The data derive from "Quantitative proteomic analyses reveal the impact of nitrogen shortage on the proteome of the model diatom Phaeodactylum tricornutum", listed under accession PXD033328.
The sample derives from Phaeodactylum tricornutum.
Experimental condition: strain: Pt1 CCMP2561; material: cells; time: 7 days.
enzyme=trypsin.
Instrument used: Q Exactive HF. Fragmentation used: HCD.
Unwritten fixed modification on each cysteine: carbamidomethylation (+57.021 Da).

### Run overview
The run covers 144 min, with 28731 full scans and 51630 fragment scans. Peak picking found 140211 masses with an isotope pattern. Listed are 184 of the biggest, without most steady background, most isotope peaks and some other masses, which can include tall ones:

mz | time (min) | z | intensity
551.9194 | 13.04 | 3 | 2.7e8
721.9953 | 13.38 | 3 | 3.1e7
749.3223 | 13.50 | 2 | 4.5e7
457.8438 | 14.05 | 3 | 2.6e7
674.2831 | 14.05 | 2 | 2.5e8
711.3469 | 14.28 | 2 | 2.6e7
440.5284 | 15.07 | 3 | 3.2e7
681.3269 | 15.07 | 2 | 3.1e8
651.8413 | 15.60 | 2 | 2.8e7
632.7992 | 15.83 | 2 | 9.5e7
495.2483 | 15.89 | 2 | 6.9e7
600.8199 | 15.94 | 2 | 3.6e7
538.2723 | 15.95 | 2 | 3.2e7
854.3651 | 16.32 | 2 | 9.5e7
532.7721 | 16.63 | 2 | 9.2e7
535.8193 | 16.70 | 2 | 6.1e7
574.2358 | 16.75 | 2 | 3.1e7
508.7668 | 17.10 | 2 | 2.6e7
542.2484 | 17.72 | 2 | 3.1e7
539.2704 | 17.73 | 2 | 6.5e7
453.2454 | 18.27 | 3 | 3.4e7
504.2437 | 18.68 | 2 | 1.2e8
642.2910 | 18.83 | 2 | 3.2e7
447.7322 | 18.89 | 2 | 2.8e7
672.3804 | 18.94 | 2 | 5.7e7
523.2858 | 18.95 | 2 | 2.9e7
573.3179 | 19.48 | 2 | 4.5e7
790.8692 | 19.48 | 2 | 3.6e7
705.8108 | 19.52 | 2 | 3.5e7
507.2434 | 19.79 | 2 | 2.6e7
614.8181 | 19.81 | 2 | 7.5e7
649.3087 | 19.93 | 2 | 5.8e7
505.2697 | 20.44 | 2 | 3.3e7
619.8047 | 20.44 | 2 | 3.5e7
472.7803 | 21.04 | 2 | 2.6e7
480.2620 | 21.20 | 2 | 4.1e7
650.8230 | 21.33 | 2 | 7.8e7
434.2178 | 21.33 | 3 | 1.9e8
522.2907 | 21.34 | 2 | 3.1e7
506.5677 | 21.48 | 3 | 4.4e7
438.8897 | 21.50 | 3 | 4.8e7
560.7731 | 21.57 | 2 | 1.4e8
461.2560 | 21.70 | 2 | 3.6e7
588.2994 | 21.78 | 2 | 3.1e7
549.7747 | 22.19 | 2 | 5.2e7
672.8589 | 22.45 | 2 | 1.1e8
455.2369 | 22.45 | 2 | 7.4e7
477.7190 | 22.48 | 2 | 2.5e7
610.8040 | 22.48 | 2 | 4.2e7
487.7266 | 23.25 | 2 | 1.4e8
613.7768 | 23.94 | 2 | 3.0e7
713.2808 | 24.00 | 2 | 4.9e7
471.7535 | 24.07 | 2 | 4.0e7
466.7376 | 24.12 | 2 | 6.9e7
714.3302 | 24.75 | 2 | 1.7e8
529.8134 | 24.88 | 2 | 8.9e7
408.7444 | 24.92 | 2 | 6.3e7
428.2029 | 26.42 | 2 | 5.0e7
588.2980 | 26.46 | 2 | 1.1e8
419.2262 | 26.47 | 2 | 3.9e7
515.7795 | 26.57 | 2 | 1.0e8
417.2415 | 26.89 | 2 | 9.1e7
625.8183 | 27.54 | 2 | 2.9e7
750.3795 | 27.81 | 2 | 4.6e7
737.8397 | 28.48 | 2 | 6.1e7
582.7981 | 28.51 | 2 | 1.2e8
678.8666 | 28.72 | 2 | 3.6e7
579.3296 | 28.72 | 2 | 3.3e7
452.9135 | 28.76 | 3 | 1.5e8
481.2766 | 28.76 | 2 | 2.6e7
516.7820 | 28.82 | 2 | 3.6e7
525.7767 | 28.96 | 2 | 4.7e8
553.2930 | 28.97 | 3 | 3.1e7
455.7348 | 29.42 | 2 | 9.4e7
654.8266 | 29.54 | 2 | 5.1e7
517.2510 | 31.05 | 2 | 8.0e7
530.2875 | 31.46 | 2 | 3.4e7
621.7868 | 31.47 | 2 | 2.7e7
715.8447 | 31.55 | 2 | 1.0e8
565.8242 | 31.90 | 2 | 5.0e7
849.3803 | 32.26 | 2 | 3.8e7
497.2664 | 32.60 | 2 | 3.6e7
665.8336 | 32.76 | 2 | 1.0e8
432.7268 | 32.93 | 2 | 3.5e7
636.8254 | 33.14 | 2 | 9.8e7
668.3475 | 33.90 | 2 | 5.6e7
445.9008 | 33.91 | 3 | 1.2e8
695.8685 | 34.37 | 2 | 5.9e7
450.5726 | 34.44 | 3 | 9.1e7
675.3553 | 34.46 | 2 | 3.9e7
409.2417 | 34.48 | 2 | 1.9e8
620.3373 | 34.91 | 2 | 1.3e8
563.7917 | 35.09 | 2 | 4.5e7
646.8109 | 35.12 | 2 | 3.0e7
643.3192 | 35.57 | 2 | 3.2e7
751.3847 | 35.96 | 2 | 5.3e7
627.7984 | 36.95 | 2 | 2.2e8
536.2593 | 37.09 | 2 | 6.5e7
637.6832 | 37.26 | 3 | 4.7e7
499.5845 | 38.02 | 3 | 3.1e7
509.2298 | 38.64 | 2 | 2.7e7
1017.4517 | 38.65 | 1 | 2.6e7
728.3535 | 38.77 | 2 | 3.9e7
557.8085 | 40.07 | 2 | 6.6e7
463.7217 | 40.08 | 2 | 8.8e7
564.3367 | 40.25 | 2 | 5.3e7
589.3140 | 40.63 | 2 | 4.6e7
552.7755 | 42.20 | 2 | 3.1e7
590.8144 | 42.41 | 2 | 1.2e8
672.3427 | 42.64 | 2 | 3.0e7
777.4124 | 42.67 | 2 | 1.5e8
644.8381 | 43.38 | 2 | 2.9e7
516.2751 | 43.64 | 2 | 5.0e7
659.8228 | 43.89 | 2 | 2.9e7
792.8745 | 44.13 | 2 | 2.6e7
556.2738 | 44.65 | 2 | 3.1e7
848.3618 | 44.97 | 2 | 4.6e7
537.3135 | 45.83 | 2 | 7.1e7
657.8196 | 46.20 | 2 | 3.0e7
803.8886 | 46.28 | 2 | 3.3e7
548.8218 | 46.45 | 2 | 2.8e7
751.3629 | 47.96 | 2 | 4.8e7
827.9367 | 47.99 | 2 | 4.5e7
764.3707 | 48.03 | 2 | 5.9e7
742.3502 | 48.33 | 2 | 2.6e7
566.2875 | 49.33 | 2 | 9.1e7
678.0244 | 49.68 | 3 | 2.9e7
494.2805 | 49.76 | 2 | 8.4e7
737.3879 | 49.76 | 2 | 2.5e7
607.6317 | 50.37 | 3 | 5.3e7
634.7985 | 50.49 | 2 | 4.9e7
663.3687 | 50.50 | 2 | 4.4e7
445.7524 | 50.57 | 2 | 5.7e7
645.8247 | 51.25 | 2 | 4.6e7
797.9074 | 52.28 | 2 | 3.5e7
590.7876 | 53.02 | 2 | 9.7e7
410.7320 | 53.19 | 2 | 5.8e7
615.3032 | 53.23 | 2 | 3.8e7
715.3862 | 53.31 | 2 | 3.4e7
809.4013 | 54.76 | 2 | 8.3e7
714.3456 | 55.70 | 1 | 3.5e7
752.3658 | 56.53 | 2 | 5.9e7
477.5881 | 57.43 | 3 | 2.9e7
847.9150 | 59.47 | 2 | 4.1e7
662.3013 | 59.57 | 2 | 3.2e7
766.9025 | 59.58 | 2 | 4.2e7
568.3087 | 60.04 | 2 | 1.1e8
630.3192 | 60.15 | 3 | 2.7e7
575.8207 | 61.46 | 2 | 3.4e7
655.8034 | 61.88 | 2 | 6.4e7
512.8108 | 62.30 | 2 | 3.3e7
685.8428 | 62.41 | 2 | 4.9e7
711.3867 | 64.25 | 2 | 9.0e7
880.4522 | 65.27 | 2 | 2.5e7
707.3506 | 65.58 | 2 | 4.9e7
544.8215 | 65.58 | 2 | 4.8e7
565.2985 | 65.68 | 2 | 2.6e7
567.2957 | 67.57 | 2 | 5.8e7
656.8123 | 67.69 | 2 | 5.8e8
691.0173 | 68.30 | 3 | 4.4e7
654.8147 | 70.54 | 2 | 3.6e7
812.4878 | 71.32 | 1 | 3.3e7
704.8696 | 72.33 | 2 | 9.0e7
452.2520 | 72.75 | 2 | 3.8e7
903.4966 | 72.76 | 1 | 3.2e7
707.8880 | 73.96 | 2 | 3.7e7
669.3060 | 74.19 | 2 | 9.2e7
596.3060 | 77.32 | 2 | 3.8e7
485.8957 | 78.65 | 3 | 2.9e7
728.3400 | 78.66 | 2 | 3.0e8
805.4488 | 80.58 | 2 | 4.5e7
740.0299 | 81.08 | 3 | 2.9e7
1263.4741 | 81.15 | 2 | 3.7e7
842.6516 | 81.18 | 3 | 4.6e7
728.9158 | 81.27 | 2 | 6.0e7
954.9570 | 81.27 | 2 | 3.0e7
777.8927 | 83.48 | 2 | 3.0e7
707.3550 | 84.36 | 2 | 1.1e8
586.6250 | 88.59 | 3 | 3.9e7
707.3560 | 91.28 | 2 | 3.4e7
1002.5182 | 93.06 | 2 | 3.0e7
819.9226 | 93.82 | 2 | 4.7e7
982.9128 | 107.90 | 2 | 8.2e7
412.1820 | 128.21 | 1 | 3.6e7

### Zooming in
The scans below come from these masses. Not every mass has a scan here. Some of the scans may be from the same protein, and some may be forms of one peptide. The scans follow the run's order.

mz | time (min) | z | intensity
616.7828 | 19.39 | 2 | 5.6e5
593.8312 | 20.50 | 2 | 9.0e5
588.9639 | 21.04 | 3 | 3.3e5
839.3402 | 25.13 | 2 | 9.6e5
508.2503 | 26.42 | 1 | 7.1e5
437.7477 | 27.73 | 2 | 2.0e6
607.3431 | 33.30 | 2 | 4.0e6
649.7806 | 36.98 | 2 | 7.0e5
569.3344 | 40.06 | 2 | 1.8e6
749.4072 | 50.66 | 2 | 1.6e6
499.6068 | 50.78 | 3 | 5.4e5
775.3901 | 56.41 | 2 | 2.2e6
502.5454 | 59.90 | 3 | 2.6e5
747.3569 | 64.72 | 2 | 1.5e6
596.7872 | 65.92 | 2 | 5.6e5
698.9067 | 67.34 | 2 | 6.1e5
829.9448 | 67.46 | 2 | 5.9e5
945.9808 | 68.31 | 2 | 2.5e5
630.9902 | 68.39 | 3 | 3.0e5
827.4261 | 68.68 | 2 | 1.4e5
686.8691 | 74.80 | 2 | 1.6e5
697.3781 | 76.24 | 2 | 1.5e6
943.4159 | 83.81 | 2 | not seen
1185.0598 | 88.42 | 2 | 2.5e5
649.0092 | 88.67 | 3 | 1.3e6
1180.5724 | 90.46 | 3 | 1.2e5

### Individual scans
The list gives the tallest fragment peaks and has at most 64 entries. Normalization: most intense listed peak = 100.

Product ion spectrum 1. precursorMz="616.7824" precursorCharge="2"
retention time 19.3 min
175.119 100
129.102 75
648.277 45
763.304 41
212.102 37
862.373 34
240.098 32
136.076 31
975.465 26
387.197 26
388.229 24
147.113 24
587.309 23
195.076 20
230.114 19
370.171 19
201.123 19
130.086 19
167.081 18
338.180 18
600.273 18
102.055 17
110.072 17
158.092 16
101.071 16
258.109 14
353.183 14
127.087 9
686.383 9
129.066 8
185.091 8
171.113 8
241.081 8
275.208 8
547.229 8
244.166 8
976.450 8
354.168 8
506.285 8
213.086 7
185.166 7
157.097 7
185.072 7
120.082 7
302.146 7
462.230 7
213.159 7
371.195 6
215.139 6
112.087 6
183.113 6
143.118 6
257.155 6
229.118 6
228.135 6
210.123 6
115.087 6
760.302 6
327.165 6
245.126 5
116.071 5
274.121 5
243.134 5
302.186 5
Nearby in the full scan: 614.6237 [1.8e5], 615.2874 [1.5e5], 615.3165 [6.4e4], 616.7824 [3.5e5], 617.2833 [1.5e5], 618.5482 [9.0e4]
Putative peptide: QELVDTCPDR, 99%
From: DNA-directed RNA polymerase RpoA/D/Rpb3-type domain-containing protein (PTTT1_LOCUS25548, A0A8J9SA78)
Annotated peaks:
| m/z | ion |
|---|---|
| 175.119 | y1 |
| 648.277 | y5 |
| 763.304 | y6 |
| 862.373 | y7 |
| 240.098 | b2-18 |
| 975.465 | y8 |
| 387.197 | y3 |
| 230.114 | a2 |
| 370.171 | y3-17 |
| 102.055 | Imm-E |
| 158.092 | y1-17 |
| 101.071 | a1 |
| 258.109 | b2 |
| 353.183 | b3-18 |
| 185.091 | PD-28 internal |
| 241.081 | b2-17 |
| 547.229 | y4 |
| 354.168 | b3-17 |
| 213.086 | PD internal |
| 185.166 | LV-28 internal |
| 213.159 | LV internal |
| 371.195 | b3 |
| 215.139 | EL-28 internal |
| 112.087 | Imm-R-17 |
| 243.134 | EL internal |

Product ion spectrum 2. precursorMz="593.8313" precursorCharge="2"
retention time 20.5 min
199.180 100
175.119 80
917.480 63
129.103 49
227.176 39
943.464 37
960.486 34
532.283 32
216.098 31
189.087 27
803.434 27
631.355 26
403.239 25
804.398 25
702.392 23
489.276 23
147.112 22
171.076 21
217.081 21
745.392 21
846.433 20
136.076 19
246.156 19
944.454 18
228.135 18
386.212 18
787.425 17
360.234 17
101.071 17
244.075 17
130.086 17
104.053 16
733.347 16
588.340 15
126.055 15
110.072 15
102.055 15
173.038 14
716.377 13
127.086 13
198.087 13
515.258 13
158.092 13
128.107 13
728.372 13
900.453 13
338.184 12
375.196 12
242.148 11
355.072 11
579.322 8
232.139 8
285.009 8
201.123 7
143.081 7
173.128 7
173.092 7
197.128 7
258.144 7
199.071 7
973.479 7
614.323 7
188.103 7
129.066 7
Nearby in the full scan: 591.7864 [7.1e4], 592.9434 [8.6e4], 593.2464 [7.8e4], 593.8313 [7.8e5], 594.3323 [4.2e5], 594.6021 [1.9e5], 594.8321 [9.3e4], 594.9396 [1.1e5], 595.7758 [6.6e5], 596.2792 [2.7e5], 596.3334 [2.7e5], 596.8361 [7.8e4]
Putative peptide: ILNTNVEGK[Carbamyl]R, 85% or another sequence or form, 15%
From: 40S ribosomal protein S18 (PHATRDRAFT_30486, B7GB86)
Annotated peaks:
| m/z | ion |
|---|---|
| 199.180 | a2 |
| 175.119 | y1 |
| 227.176 | b2 |
| 943.464 | y8-17 |
| 960.486 | y8 |
| 532.283 | y4 |
| 631.355 | y5 |
| 403.239 | y3 |
| 745.392 | y6 |
| 846.433 | y7 |
| 386.212 | y3-17 |
| 102.055 | Imm-E |
| 515.258 | y4-17 |
| 158.092 | y1-17 |
| 728.372 | y6-17 |
| 614.323 | y5-17 |

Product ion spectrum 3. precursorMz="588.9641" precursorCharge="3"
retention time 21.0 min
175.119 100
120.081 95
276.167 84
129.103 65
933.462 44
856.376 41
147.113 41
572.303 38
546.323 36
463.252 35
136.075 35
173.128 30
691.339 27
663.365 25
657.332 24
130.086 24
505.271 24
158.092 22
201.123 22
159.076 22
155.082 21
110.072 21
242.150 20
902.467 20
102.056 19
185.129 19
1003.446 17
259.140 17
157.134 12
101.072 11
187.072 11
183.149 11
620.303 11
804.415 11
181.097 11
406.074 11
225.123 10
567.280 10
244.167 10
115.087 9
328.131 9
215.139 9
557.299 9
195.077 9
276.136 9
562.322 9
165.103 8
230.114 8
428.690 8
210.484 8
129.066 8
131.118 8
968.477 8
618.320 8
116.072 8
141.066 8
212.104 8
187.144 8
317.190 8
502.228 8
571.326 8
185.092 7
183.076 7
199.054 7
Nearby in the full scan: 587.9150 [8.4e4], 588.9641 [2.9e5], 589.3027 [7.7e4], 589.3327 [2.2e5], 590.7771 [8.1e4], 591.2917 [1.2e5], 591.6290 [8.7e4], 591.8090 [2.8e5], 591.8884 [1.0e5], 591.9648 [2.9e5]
Putative peptide: KRPEDDDFVTVTQSK, 90%
From: DNA-directed RNA polymerase RpoA/D/Rpb3-type domain-containing protein (PTTT1_LOCUS25548, A0A8J9SA78)
Annotated peaks:
| m/z | ion |
|---|---|
| 120.081 | Imm-F |
| 129.103 | y1-18 |
| 856.376 | b7 |
| 147.113 | y1 |
| 463.252 | y4 |
| 663.365 | y6 |
| 130.086 | y1-17 |
| 102.056 | Imm-E |
| 1003.446 | b8 |
| 101.072 | Imm-Q |
| 562.322 | y5 |
| 428.690 | b7^2+ |
| 502.228 | b8^2+ |

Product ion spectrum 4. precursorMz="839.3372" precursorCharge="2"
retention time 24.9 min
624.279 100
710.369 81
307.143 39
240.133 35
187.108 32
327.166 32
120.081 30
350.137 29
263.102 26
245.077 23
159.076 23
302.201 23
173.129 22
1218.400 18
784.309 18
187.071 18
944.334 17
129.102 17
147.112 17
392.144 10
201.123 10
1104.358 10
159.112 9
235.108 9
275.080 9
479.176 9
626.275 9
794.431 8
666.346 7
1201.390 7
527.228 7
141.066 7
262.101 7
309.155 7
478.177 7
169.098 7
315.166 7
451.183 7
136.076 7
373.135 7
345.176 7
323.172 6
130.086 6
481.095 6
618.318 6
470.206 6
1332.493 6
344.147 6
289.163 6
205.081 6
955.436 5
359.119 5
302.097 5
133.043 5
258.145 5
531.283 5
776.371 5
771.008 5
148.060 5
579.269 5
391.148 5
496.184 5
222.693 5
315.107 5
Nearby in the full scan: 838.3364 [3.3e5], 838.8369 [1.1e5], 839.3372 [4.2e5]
Putative peptide: GTVSINCCCPGYCK selected as M+2, 98%
From: Carbonyl reductase (PTTT1_LOCUS46517, A0A8J9X7L1)
Annotated peaks:
| m/z | ion |
|---|---|
| 624.279 | y5 |
| 307.143 | y2 |
| 240.133 | b3-18 |
| 187.108 | VS internal |
| 327.166 | b4-18 |
| 159.076 | b2 |
| 173.129 | TV-28 internal |
| 1218.400 | y9 |
| 784.309 | y6 |
| 944.334 | y7 |
| 129.102 | y1-18 |
| 147.112 | y1 |
| 201.123 | TV internal |
| 1104.358 | y8 |
| 159.112 | VS-28 internal |
| 275.080 | NC internal |
| 1201.390 | y9-17 |
| 527.228 | y4 |
| 141.066 | b2-18 |
| 478.177 | CPGY internal |
| 169.098 | VS-18 internal |
| 315.166 | SIN internal |
| 136.076 | Imm-Y |
| 345.176 | b4 |
| 130.086 | y1-17 |
| 481.095 | CCC internal |
| 470.206 | y3 |
| 133.043 | Imm-C(cam) |
| 258.145 | b3 |

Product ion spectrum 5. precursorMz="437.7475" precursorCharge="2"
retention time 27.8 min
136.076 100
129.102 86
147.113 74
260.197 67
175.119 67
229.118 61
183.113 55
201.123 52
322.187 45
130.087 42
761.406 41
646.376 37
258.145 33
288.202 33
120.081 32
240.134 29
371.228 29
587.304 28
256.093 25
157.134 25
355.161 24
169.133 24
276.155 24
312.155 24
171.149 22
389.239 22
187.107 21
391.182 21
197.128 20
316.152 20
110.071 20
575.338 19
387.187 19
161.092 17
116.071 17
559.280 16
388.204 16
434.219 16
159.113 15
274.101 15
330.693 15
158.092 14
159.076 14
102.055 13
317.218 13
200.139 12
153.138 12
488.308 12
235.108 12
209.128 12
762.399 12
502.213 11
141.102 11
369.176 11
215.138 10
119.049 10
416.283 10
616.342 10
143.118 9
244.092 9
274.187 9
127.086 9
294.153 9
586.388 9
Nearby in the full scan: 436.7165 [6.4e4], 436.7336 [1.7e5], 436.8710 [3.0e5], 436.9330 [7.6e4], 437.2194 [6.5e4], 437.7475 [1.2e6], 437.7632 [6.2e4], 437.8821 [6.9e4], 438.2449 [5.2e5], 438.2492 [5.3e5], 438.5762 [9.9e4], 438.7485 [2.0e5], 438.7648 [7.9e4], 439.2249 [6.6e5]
Putative peptide: LDASVELK, 99%
From: ATP synthase epsilon chain, chloroplastic (atpE, A0T0D1)
Annotated peaks:
| m/z | ion |
|---|---|
| 129.102 | y1-18 |
| 147.113 | y1 |
| 260.197 | y2 |
| 229.118 | b2 |
| 201.123 | a2 |
| 130.087 | y1-17 |
| 761.406 | y7 |
| 646.376 | y6 |
| 258.145 | ASV internal |
| 240.134 | ASV-18 internal |
| 371.228 | y3-18 |
| 256.093 | DAS-18 internal |
| 389.239 | y3 |
| 316.152 | SVE internal |
| 575.338 | y5 |
| 387.187 | b4 |
| 274.101 | DAS internal |
| 102.055 | Imm-E |
| 488.308 | y4 |
| 369.176 | b4-18 |

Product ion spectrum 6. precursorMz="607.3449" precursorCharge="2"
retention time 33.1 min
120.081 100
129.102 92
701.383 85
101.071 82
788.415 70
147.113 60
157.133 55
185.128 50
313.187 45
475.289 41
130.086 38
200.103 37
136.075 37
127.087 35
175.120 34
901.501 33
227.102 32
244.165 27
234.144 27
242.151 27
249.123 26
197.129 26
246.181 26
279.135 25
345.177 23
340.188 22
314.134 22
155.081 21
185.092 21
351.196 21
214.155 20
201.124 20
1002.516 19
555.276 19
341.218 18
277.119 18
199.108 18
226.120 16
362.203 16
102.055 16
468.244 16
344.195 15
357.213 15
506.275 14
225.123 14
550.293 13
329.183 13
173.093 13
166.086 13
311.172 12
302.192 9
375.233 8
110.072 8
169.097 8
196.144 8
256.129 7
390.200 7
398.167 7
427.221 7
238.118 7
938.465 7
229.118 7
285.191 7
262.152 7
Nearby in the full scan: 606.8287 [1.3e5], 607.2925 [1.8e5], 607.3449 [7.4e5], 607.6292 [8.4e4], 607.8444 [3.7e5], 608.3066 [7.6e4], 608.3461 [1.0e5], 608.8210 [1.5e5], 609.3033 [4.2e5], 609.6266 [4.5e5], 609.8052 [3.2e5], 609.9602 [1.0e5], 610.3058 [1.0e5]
Putative peptide: LAQLSPELQSK, 99%
From: Carbonyl reductase (PTTT1_LOCUS46517, A0A8J9X7L1)
Annotated peaks:
| m/z | ion |
|---|---|
| 129.102 | y1-18 |
| 701.383 | y6 |
| 101.071 | Imm-Q |
| 788.415 | y7 |
| 147.113 | y1 |
| 157.133 | a2 |
| 185.128 | b2 |
| 313.187 | b3 |
| 475.289 | y4 |
| 130.086 | y1-17 |
| 901.501 | y8 |
| 234.144 | y2 |
| 345.177 | y3-17 |
| 340.188 | PEL internal |
| 314.134 | SPE internal |
| 351.196 | y6^2+ |
| 555.276 | PELQS internal |
| 362.203 | y3 |
| 102.055 | Imm-E |
| 468.244 | PELQ internal |
| 344.195 | y3-18 |
| 506.275 | y9-18^2+ |
| 329.183 | QLS internal |
| 311.172 | QLS-18 internal |
| 427.221 | LSPE internal |
| 285.191 | a3 |

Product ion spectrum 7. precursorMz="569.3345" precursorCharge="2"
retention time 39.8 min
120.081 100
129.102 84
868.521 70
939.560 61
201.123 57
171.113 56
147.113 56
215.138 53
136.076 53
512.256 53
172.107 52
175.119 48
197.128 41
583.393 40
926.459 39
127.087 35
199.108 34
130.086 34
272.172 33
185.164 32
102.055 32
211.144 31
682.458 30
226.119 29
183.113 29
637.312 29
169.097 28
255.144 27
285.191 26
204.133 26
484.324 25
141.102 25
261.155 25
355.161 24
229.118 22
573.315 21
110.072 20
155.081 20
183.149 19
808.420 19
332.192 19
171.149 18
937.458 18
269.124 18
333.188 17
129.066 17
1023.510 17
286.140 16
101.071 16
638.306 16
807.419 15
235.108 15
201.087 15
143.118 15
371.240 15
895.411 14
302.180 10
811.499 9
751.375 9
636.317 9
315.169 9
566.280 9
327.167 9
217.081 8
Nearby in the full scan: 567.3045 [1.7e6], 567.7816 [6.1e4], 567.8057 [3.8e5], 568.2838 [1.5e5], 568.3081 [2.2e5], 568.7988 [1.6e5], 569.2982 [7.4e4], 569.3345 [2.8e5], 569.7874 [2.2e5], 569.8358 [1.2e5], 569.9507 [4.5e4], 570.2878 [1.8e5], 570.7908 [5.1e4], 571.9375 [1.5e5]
Putative peptide: TPAGEVVIVPR, 99%
From: UBC core domain-containing protein (PHATRDRAFT_20308, B7FZ68)
Annotated peaks:
| m/z | ion |
|---|---|
| 868.521 | y8 |
| 939.560 | y9 |
| 171.113 | a2 |
| 175.119 | y1 |
| 583.393 | y5 |
| 199.108 | b2 |
| 272.172 | y2 |
| 102.055 | Imm-E |
| 682.458 | y6 |
| 226.119 | PAG internal |
| 255.144 | y2-17 |
| 484.324 | y4 |
| 355.161 | PAGE internal |
| 286.140 | GEV internal |
| 371.240 | y3 |
| 811.499 | y7 |
| 327.167 | b4 |

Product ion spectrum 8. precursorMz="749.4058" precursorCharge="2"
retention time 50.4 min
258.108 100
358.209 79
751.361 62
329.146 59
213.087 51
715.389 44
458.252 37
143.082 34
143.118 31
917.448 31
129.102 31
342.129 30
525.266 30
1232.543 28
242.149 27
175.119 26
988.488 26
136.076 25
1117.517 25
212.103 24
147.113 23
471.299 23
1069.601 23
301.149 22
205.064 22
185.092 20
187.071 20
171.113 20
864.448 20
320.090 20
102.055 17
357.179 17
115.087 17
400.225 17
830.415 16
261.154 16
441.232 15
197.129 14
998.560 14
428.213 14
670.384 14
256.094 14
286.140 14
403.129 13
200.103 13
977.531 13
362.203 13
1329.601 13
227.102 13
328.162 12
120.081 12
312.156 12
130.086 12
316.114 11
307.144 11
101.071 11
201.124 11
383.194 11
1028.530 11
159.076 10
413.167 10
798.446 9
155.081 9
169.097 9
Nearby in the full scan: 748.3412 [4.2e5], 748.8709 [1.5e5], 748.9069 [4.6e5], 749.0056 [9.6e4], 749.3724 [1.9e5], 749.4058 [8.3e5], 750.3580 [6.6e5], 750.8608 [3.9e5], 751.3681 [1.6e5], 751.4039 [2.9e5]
Putative peptide: AADAVASLQAQLPNK selected as M+1, 99%
From: Carbonyl reductase (PTTT1_LOCUS46517, A0A8J9X7L1)
Annotated peaks:
| m/z | ion |
|---|---|
| 258.108 | b3 |
| 358.209 | y3 |
| 329.146 | b4 |
| 143.082 | b2 |
| 129.102 | y1-18 |
| 242.149 | AVA internal |
| 147.113 | y1 |
| 1069.601 | y10 |
| 301.149 | a4 |
| 357.179 | ADAV internal |
| 115.087 | a2 |
| 261.154 | y2 |
| 998.560 | y9 |
| 428.213 | b5 |
| 670.384 | y6 |
| 286.140 | DAV internal |
| 328.162 | QAQ internal |
| 130.086 | y1-17 |
| 101.071 | Imm-Q |
| 798.446 | y7 |

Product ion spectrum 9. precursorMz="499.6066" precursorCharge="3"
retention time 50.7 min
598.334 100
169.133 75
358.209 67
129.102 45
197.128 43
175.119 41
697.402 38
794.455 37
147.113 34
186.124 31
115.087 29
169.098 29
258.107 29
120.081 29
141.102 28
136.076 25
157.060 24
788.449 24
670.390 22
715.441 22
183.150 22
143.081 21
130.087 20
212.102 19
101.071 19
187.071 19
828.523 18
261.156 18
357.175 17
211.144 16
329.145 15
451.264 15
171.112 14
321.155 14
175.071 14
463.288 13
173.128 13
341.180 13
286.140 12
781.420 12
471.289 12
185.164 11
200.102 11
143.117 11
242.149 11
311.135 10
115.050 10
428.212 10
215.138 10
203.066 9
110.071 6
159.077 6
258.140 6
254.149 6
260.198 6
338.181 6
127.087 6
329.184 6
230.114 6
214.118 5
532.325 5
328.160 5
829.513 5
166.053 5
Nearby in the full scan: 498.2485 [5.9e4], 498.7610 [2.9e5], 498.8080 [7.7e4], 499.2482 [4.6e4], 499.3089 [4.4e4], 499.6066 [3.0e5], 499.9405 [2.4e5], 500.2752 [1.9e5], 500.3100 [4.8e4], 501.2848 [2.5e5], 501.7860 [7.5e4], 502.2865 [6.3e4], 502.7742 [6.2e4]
Putative peptide: AADAVASLQAQLPNK, 99%
From: Carbonyl reductase (PTTT1_LOCUS46517, A0A8J9X7L1)
Annotated peaks:
| m/z | ion |
|---|---|
| 358.209 | y3 |
| 129.102 | y1-18 |
| 147.113 | y1 |
| 115.087 | a2 |
| 258.107 | b3 |
| 670.390 | y6 |
| 143.081 | b2 |
| 130.087 | y1-17 |
| 101.071 | Imm-Q |
| 261.156 | y2 |
| 357.175 | ADAV internal |
| 329.145 | b4 |
| 341.180 | y3-17 |
| 286.140 | DAV internal |
| 781.420 | y7-17 |
| 471.289 | y4 |
| 242.149 | AVA internal |
| 311.135 | b4-18 |
| 428.212 | b5 |
| 329.184 | SLQ internal |
| 230.114 | a3 |
| 328.160 | QAQ internal |

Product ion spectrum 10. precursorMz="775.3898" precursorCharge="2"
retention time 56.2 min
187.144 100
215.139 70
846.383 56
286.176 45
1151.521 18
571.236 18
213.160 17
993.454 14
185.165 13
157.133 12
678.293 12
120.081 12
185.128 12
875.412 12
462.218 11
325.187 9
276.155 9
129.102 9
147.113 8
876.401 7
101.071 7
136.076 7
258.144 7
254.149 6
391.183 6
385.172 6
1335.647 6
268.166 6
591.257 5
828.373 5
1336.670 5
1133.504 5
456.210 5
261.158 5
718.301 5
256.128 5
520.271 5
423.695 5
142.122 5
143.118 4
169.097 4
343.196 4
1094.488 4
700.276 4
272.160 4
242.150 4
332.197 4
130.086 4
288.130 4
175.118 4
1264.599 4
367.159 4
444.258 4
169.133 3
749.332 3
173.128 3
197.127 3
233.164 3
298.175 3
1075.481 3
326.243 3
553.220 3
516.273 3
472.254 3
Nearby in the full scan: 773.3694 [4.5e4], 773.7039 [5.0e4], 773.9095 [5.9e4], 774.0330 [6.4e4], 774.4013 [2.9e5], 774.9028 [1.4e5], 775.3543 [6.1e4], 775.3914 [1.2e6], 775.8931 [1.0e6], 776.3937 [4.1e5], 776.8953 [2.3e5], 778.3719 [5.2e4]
Putative peptide: TIALGTFPASEADEK, 99%
From: Uncharacterized protein (PTTT1_LOCUS40967, A0A8J9X6P7)
Annotated peaks:
| m/z | ion |
|---|---|
| 187.144 | a2 |
| 215.139 | b2 |
| 846.383 | y8 |
| 286.176 | b3 |
| 1151.521 | y11 |
| 571.236 | PASEAD internal |
| 993.454 | y9 |
| 157.133 | IA-28 internal |
| 678.293 | y6 |
| 120.081 | Imm-F |
| 185.128 | IA internal |
| 462.218 | y4 |
| 276.155 | y2 |
| 129.102 | y1-18 |
| 147.113 | y1 |
| 258.144 | y2-18 |
| 254.149 | LGT-18 internal |
| 391.183 | y3 |
| 385.172 | PASE internal |
| 1335.647 | y13 |
| 268.166 | b3-18 |
| 591.257 | y5 |
| 828.373 | y8-18 |
| 1133.504 | y11-18 |
| 456.210 | PASEA internal |
| 256.128 | PAS internal |
| 423.695 | y8^2+ |
| 169.097 | PA internal |
| 343.196 | ALGT internal |
| 1094.488 | y10 |
| 272.160 | LGT internal |
| 242.150 | ALG internal |
| 130.086 | y1-17 |
| 1264.599 | y12 |
| 749.332 | y7 |
| 197.127 | b2-18 |

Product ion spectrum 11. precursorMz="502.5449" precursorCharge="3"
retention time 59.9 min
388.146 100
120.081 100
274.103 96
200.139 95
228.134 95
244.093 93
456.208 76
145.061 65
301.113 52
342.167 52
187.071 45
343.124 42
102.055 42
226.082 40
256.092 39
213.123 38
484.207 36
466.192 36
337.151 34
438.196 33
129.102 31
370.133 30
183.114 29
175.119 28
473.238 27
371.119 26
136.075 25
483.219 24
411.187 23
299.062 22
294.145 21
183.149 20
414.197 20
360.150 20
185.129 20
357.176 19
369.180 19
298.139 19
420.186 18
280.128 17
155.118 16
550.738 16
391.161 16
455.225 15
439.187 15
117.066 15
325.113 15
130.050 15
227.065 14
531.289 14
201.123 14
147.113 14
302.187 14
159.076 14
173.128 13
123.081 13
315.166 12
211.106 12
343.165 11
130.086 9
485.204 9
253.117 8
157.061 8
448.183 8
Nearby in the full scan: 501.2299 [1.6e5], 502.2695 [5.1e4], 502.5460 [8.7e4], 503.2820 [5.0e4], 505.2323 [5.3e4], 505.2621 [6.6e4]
Putative peptide: no peptide assigned

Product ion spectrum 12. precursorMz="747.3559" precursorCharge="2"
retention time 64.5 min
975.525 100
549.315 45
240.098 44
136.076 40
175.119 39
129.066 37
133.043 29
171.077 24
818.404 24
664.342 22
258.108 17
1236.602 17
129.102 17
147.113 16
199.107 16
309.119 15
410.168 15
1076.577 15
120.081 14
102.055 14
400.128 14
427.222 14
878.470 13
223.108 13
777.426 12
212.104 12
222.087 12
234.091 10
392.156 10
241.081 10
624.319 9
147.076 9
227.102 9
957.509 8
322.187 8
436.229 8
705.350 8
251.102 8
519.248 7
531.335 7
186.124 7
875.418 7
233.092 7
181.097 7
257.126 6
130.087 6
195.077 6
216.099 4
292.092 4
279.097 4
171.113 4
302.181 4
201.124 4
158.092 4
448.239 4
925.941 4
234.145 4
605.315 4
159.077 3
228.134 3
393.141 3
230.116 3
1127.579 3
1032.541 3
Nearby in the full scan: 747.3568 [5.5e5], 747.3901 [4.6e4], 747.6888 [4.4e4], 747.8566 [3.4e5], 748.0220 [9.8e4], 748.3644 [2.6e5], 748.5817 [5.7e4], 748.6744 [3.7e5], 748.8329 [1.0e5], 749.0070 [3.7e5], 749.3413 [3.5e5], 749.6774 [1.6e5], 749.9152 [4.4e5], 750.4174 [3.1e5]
Putative peptide: EQCTPTLDINFR, 99%
From: Carbonyl reductase (PTTT1_LOCUS46517, A0A8J9X7L1)
Annotated peaks:
| m/z | ion |
|---|---|
| 975.525 | y8 |
| 549.315 | y4 |
| 240.098 | b2-18 |
| 175.119 | y1 |
| 133.043 | Imm-C(cam) |
| 664.342 | y5 |
| 258.108 | b2 |
| 1236.602 | y10 |
| 199.107 | TP internal |
| 1076.577 | y9 |
| 120.081 | Imm-F |
| 102.055 | a1 |
| 400.128 | b3-18 |
| 427.222 | PTLD internal |
| 878.470 | y7 |
| 777.426 | y6 |
| 241.081 | b2-17 |
| 957.509 | y8-18 |
| 322.187 | y2 |
| 436.229 | y3 |
| 181.097 | TP-18 internal |
| 171.113 | TP-28 internal |
| 158.092 | y1-17 |
| 228.134 | IN internal |
| 230.116 | a2 |

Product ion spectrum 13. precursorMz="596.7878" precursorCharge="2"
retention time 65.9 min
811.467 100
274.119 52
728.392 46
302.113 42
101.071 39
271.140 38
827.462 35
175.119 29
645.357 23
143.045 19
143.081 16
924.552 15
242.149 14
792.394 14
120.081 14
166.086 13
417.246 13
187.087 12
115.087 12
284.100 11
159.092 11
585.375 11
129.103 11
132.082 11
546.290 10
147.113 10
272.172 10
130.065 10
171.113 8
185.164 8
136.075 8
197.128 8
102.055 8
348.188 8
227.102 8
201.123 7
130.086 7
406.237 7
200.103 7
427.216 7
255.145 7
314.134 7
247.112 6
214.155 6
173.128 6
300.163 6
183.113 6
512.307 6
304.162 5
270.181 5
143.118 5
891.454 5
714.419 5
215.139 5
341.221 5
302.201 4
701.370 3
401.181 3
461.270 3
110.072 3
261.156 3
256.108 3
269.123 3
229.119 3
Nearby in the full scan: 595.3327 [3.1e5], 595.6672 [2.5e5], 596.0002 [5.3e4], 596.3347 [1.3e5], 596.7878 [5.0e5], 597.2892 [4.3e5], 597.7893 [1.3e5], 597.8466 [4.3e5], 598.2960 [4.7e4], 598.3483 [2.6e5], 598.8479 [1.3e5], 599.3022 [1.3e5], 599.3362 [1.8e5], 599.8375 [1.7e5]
Putative peptide: DWVM[Oxidation]VELER, 99%
From: Uncharacterized protein (PTTT1_LOCUS40967, A0A8J9X6P7)
Annotated peaks:
| m/z | ion |
|---|---|
| 274.119 | a2 |
| 728.392 | y6-64 |
| 302.113 | b2 |
| 827.462 | y7-64 |
| 175.119 | y1 |
| 645.357 | y5 |
| 792.394 | y6 |
| 417.246 | y3 |
| 284.100 | b2-18 |
| 159.092 | Imm-W |
| 546.290 | y4 |
| 102.055 | Imm-E |
| 304.162 | y2 |
| 891.454 | y7 |
| 401.181 | b3 |

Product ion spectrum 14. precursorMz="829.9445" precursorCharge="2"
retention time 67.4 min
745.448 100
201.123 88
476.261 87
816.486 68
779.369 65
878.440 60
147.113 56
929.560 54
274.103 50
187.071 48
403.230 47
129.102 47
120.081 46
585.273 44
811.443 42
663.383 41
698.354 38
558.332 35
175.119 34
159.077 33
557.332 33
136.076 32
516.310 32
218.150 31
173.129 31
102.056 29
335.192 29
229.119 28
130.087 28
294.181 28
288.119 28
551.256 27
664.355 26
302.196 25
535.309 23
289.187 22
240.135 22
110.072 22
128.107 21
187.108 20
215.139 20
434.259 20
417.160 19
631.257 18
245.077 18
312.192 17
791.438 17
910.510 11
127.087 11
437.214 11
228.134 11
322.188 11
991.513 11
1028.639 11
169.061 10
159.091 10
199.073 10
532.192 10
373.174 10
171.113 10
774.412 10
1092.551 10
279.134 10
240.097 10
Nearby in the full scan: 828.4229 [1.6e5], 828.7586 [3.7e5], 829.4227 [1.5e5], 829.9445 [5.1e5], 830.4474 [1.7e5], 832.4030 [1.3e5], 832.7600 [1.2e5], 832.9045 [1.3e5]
Putative peptide: VTGEEDVLAPLTVTSK, 99%
From: DNA-directed RNA polymerase RpoA/D/Rpb3-type domain-containing protein (PTTT1_LOCUS25548, A0A8J9SA78)
Annotated peaks:
| m/z | ion |
|---|---|
| 745.448 | y7 |
| 201.123 | b2 |
| 816.486 | y8 |
| 147.113 | y1 |
| 929.560 | y9 |
| 129.102 | y1-18 |
| 173.129 | a2 |
| 102.056 | Imm-E |
| 335.192 | y3 |
| 130.087 | y1-17 |
| 294.181 | PLT-18 internal |
| 288.119 | TGE internal |
| 535.309 | y5 |
| 240.135 | b3-18 |
| 434.259 | y4 |
| 417.160 | TGEE internal |
| 631.257 | b6 |
| 312.192 | PLT internal |
| 1028.639 | y10 |

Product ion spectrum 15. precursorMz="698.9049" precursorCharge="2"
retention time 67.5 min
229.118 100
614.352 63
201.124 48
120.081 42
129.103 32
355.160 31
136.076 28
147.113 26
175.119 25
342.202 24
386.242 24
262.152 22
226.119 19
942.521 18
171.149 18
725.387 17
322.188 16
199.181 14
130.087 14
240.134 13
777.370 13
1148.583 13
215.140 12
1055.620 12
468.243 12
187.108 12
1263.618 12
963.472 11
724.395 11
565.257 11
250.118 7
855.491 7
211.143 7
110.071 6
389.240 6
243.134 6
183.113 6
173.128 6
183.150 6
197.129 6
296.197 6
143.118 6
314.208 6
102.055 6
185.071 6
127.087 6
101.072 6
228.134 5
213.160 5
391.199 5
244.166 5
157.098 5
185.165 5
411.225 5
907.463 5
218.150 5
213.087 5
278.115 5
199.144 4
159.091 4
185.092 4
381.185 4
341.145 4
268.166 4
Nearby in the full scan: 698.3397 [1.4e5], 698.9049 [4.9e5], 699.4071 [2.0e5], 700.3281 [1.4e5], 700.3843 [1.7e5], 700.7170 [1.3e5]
Putative peptide: VEILSIQPQEIK, 99%
From: DNA-directed RNA polymerase RpoA/D/Rpb3-type domain-containing protein (PTTT1_LOCUS25548, A0A8J9SA78)
Annotated peaks:
| m/z | ion |
|---|---|
| 229.118 | b2 |
| 614.352 | y5 |
| 201.124 | a2 |
| 129.103 | y1-18 |
| 355.160 | PQE internal |
| 147.113 | y1 |
| 342.202 | b3 |
| 942.521 | y8 |
| 725.387 | y6-17 |
| 130.087 | y1-17 |
| 468.243 | PQEI internal |
| 724.395 | y6-18 |
| 855.491 | y7 |
| 389.240 | y3 |
| 314.208 | a3 |
| 102.055 | Imm-E |
| 101.072 | Imm-Q |

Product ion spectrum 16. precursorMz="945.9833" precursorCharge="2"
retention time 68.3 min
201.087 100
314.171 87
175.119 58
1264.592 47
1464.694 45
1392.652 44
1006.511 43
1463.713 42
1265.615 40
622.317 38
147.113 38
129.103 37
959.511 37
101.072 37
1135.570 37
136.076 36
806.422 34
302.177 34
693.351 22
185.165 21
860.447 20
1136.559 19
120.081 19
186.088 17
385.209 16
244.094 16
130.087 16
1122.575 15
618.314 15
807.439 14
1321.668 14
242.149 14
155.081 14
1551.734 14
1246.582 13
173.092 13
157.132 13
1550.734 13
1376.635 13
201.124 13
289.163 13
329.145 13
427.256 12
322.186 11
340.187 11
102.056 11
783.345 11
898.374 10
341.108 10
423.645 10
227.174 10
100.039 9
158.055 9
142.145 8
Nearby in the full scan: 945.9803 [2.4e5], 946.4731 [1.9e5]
Putative peptide: VIQGGDAQYVLEETVNR, 98%
From: Fungal lipase-type domain-containing protein (PHATR_43856, B5Y4J7)
Annotated peaks:
| m/z | ion |
|---|---|
| 175.119 | y1 |
| 959.511 | y8 |
| 101.072 | Imm-Q |
| 136.076 | Imm-Y |
| 185.165 | a2 |
| 860.447 | y7 |
| 1122.575 | y9 |
| 618.314 | y5 |
| 1321.668 | y11 |
| 1551.734 | y14 M+1 |
| 1550.734 | y14 |
| 289.163 | y2 |
| 102.056 | Imm-E |
Apparently also in the isolation window: AELLAQEEAELASGTTTR, 2+, precursor 945.48. Ions: b2 201.087, b3 314.171, b4 427.256, y6 622.317, y7 693.351, y10 1006.511, y12 1264.592, y13 1392.652

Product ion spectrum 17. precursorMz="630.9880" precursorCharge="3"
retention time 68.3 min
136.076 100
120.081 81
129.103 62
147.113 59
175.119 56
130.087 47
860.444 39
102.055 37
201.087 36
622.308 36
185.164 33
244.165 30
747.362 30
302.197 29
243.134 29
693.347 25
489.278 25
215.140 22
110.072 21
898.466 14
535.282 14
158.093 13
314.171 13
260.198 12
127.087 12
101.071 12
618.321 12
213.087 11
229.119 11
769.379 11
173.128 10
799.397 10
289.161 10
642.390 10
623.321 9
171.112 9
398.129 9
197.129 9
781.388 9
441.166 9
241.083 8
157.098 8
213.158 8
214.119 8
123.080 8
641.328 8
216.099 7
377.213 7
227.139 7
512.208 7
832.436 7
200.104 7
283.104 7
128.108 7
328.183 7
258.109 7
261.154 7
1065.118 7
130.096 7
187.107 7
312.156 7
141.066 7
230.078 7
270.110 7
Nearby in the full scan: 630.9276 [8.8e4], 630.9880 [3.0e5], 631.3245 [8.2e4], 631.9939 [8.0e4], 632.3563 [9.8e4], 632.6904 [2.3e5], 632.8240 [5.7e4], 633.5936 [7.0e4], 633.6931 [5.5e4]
Same neutral mass as scan 16, in a different charge state and at about the same time. Shared peaks include that scan's y1, y2, y5 and y7.
Putative peptide: VIQGGDAQYVLEETVNR, 99%
From: Fungal lipase-type domain-containing protein (PHATR_43856, B5Y4J7)
Annotated peaks:
| m/z | ion |
|---|---|
| 136.076 | Imm-Y |
| 175.119 | y1 |
| 860.444 | y7 |
| 102.055 | Imm-E |
| 185.164 | a2 |
| 747.362 | y6 |
| 489.278 | y4 |
| 158.093 | y1-17 |
| 101.071 | Imm-Q |
| 618.321 | y5 |
| 769.379 | b8 |
| 289.161 | y2 |
| 623.321 | b7-18 |
| 213.158 | b2 |
| 641.328 | b7 |
| 230.078 | GGD internal |

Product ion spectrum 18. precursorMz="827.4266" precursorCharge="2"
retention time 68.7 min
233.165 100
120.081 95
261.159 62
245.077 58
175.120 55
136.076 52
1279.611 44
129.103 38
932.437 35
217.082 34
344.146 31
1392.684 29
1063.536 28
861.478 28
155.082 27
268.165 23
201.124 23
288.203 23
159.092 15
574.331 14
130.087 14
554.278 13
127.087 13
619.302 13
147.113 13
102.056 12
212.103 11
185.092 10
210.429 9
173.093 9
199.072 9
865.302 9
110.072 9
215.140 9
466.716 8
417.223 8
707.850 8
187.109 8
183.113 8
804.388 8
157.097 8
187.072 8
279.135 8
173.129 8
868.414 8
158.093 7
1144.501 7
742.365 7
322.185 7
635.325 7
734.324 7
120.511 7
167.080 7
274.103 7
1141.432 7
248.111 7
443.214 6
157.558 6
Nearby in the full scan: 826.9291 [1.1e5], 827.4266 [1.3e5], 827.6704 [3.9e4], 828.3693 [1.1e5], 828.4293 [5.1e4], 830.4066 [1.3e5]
Putative peptide: FILSESDTSVANTLR selected as M+1, 99%
From: DNA-directed RNA polymerase RpoA/D/Rpb3-type domain-containing protein (PTTT1_LOCUS25548, A0A8J9SA78)
Annotated peaks:
| m/z | ion |
|---|---|
| 233.165 | a2 |
| 120.081 | Imm-F |
| 261.159 | b2 |
| 175.120 | y1 |
| 1279.611 | y12 |
| 217.082 | SE internal |
| 1392.684 | y13 |
| 1063.536 | y10 |
| 861.478 | y8 |
| 201.124 | LS internal |
| 288.203 | y2 |
| 574.331 | y5 |
| 102.056 | Imm-E |
| 199.072 | SE-18 internal |
| 215.140 | TL internal |
| 187.109 | SV internal |
| 183.113 | LS-18 internal |
| 173.129 | LS-28 internal |
| 158.093 | y1-17 |

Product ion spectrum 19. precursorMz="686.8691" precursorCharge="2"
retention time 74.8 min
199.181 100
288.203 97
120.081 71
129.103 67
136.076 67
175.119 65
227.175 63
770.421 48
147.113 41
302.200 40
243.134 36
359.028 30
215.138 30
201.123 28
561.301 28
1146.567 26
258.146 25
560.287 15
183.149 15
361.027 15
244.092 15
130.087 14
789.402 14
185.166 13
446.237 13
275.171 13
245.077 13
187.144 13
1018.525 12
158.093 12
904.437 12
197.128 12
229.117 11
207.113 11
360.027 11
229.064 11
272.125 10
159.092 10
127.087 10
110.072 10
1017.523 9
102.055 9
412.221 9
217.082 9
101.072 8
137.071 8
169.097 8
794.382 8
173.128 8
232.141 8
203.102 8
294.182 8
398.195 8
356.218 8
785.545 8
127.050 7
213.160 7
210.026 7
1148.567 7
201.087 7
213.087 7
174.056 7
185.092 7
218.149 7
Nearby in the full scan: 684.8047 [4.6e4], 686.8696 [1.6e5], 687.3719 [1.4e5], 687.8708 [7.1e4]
Putative peptide: ILELDEVTGDIR, 99%
From: DNA-directed RNA polymerase RpoA/D/Rpb3-type domain-containing protein (PTTT1_LOCUS25548, A0A8J9SA78)
Annotated peaks:
| m/z | ion |
|---|---|
| 199.181 | a2 |
| 288.203 | y2 |
| 175.119 | y1 |
| 227.175 | b2 |
| 561.301 | y5 |
| 1146.567 | y10 |
| 258.146 | VTG internal |
| 158.093 | y1-17 |
| 904.437 | y8 |
| 1017.523 | y9 |
| 102.055 | Imm-E |
| 356.218 | b3 |

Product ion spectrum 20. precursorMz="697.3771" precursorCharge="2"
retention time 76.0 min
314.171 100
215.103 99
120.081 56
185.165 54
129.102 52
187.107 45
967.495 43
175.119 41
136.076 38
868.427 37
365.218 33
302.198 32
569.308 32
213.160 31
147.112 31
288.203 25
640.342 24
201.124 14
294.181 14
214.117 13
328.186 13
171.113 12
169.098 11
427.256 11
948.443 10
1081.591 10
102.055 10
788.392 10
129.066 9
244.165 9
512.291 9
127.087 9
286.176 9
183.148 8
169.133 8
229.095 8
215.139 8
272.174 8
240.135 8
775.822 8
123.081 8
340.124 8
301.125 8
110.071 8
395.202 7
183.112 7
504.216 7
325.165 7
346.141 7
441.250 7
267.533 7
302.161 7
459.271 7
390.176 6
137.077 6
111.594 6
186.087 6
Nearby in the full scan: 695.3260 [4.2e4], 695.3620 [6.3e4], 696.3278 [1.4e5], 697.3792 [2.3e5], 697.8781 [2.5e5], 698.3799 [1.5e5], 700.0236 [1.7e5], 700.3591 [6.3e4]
Putative peptide: VDVLVNNAGFAFK, 99%
From: Carbonyl reductase (PTTT1_LOCUS46517, A0A8J9X7L1)
Annotated peaks:
| m/z | ion |
|---|---|
| 314.171 | b3 |
| 215.103 | b2 |
| 120.081 | Imm-F |
| 185.165 | VL-28 internal |
| 129.102 | y1-18 |
| 187.107 | a2 |
| 967.495 | y9 |
| 868.427 | y8 |
| 365.218 | y3 |
| 569.308 | y5 |
| 213.160 | VL internal |
| 147.112 | y1 |
| 640.342 | y6 |
| 294.181 | y2 |
| 214.117 | VN internal |
| 328.186 | DVL internal |
| 427.256 | b4 |
| 129.066 | AG internal |
| 512.291 | y4 |
| 286.176 | a3 |
| 229.095 | NN internal |
| 390.176 | NAGF internal |
| 186.087 | NA internal |

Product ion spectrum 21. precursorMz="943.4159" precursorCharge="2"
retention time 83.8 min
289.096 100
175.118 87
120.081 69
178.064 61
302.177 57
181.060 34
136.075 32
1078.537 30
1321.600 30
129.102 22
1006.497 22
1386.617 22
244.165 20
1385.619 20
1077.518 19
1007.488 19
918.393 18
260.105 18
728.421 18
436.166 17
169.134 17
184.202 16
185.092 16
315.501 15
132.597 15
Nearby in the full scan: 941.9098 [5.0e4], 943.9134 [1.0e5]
Putative peptide: CQFGADEAAEAFLNADR selected as M+1, 90%
From: CID domain-containing protein (PHATRDRAFT_49436, B7GAK8)
Annotated peaks:
| m/z | ion |
|---|---|
| 289.096 | b2 |
| 175.118 | y1 |
| 120.081 | Imm-F |
| 1321.600 | y12 |
| 1006.497 | y9 |
| 1077.518 | y10 |
| 436.166 | b3 |

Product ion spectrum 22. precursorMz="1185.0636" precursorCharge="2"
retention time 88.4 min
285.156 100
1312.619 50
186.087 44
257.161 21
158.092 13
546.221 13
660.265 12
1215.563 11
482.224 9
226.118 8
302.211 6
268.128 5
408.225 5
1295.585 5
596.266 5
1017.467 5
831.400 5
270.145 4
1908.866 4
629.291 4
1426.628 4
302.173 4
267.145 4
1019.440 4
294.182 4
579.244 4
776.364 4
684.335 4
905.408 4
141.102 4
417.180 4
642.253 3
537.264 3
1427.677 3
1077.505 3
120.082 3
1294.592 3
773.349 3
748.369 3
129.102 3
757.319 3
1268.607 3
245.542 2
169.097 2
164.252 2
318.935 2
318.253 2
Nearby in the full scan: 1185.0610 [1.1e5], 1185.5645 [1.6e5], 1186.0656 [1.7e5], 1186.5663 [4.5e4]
Putative peptide: NAVIPATM[Oxidation]ENPPTGQ[Deamidated]FFENFK, 95%
From: Carbonyl reductase (PTTT1_LOCUS46517, A0A8J9X7L1)
Annotated peaks:
| m/z | ion |
|---|---|
| 285.156 | b3 |
| 1312.619 | y11 |
| 186.087 | b2 |
| 257.161 | a3 |
| 158.092 | a2 |
| 546.221 | PATM[Oxidation]E internal |
| 660.265 | PATM[Oxidation]EN internal |
| 1215.563 | y10 |
| 482.224 | PPTGQ[Deamidated] internal |
| 268.128 | b3-17 |
| 408.225 | y3 |
| 1295.585 | y11-17 |
| 1017.467 | y8 |
| 831.400 | y6 |
| 270.145 | PAT internal |
| 629.291 | PPTGQ[Deamidated]F internal |
| 267.145 | b3-18 |
| 294.182 | y2 |
| 684.335 | y5 |
| 141.102 | PA-28 internal |
| 417.180 | PATM[Oxidation] internal |
| 537.264 | y4 |
| 120.082 | Imm-F |
| 129.102 | y1-18 |
| 169.097 | PA internal |

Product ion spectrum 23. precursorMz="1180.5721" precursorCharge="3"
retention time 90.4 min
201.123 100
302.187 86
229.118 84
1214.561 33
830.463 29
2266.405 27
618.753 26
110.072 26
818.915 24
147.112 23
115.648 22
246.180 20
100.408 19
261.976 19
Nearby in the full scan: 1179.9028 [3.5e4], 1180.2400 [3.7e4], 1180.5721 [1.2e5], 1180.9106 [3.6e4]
Putative peptide: DLVSNNELVQPAHFLSQDEQDEAQDEGVAIVK selected as M+2, 50% or another sequence or form, 50%
From: DNA-directed RNA polymerase RpoA/D/Rpb3-type domain-containing protein (PTTT1_LOCUS25548, A0A8J9SA78), if the peptide is right
Annotated peaks:
| m/z | ion |
|---|---|
| 201.123 | a2 |
| 229.118 | b2 |
| 830.463 | y8 |
| 110.072 | Imm-H |
| 147.112 | y1 |
| 246.180 | y2 |

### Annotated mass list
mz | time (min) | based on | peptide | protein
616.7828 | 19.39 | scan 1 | QELVDTCPDR | DNA-directed RNA polymerase RpoA/D/Rpb3-type domain-containing protein (A0A8J9SA78)
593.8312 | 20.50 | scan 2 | ILNTNVEGK[Carbamyl]R | 40S ribosomal protein S18 (B7GB86)
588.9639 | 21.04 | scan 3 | KRPEDDDFVTVTQSK | DNA-directed RNA polymerase RpoA/D/Rpb3-type domain-containing protein (A0A8J9SA78)
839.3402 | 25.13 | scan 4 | GTVSINCCCPGYCK selected as M+2 | Carbonyl reductase (A0A8J9X7L1)
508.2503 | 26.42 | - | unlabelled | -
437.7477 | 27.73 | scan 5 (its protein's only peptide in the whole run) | LDASVELK | atpE (rests on one peptide)
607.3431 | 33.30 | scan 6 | LAQLSPELQSK | Carbonyl reductase (A0A8J9X7L1)
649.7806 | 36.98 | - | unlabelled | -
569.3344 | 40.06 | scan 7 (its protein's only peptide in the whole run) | TPAGEVVIVPR | UBC core domain-containing protein (B7FZ68) (rests on one peptide)
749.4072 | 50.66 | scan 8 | AADAVASLQAQLPNK selected as M+1 | Carbonyl reductase (A0A8J9X7L1)
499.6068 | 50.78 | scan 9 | AADAVASLQAQLPNK | Carbonyl reductase (A0A8J9X7L1)
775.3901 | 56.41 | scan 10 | TIALGTFPASEADEK | Uncharacterized protein (A0A8J9X6P7)
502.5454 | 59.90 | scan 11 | unlabelled | -
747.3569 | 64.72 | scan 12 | EQCTPTLDINFR | Carbonyl reductase (A0A8J9X7L1)
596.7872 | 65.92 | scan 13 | DWVM[Oxidation]VELER | Uncharacterized protein (A0A8J9X6P7)
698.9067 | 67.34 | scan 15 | VEILSIQPQEIK | DNA-directed RNA polymerase RpoA/D/Rpb3-type domain-containing protein (A0A8J9SA78)
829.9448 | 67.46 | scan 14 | VTGEEDVLAPLTVTSK | DNA-directed RNA polymerase RpoA/D/Rpb3-type domain-containing protein (A0A8J9SA78)
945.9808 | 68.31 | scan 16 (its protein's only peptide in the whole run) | VIQGGDAQYVLEETVNR | Fungal lipase-type domain-containing protein (B5Y4J7) (rests on one peptide)
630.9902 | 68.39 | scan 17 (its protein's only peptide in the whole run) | VIQGGDAQYVLEETVNR | Fungal lipase-type domain-containing protein (B5Y4J7) (rests on one peptide)
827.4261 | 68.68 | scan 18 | FILSESDTSVANTLR selected as M+1 | DNA-directed RNA polymerase RpoA/D/Rpb3-type domain-containing protein (A0A8J9SA78)
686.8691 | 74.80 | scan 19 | ILELDEVTGDIR | DNA-directed RNA polymerase RpoA/D/Rpb3-type domain-containing protein (A0A8J9SA78)
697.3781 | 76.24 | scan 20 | VDVLVNNAGFAFK | Carbonyl reductase (A0A8J9X7L1)
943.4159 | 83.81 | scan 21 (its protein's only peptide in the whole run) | CQFGADEAAEAFLNADR selected as M+1 | CID domain-containing protein (B7GAK8) (rests on one peptide)
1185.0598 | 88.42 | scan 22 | NAVIPATM[Oxidation]ENPPTGQ[Deamidated]FFENFK | Carbonyl reductase (A0A8J9X7L1)
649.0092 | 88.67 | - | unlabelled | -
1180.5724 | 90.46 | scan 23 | DLVSNNELVQPAHFLSQDEQDEAQDEGVAIVK selected as M+2 (uncertain) | DNA-directed RNA polymerase RpoA/D/Rpb3-type domain-containing protein (A0A8J9SA78), if the peptide is right

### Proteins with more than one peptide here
- Scans 1, 3, 14, 15, 18 and 19: 6 peptides of DNA-directed RNA polymerase RpoA/D/Rpb3-type domain-containing protein (PTTT1_LOCUS25548, A0A8J9SA78). These scans cover residues 9-35, 117-132, 218-239 and 263-277 of its 320 residues. Scan 23 may belong here too.
- Scans 4, 6, 8, 9, 12, 20 and 22: 6 peptides of Carbonyl reductase (PTTT1_LOCUS46517, A0A8J9X7L1). These scans cover residues 46-60, 90-102, 111-122, 153-163, 222-235 and 253-273 of its 277 residues.
- Scans 10 and 13: 2 peptides of Uncharacterized protein (PTTT1_LOCUS40967, A0A8J9X6P7). These scans cover residues 5-19 and 41-49 of its 201 residues.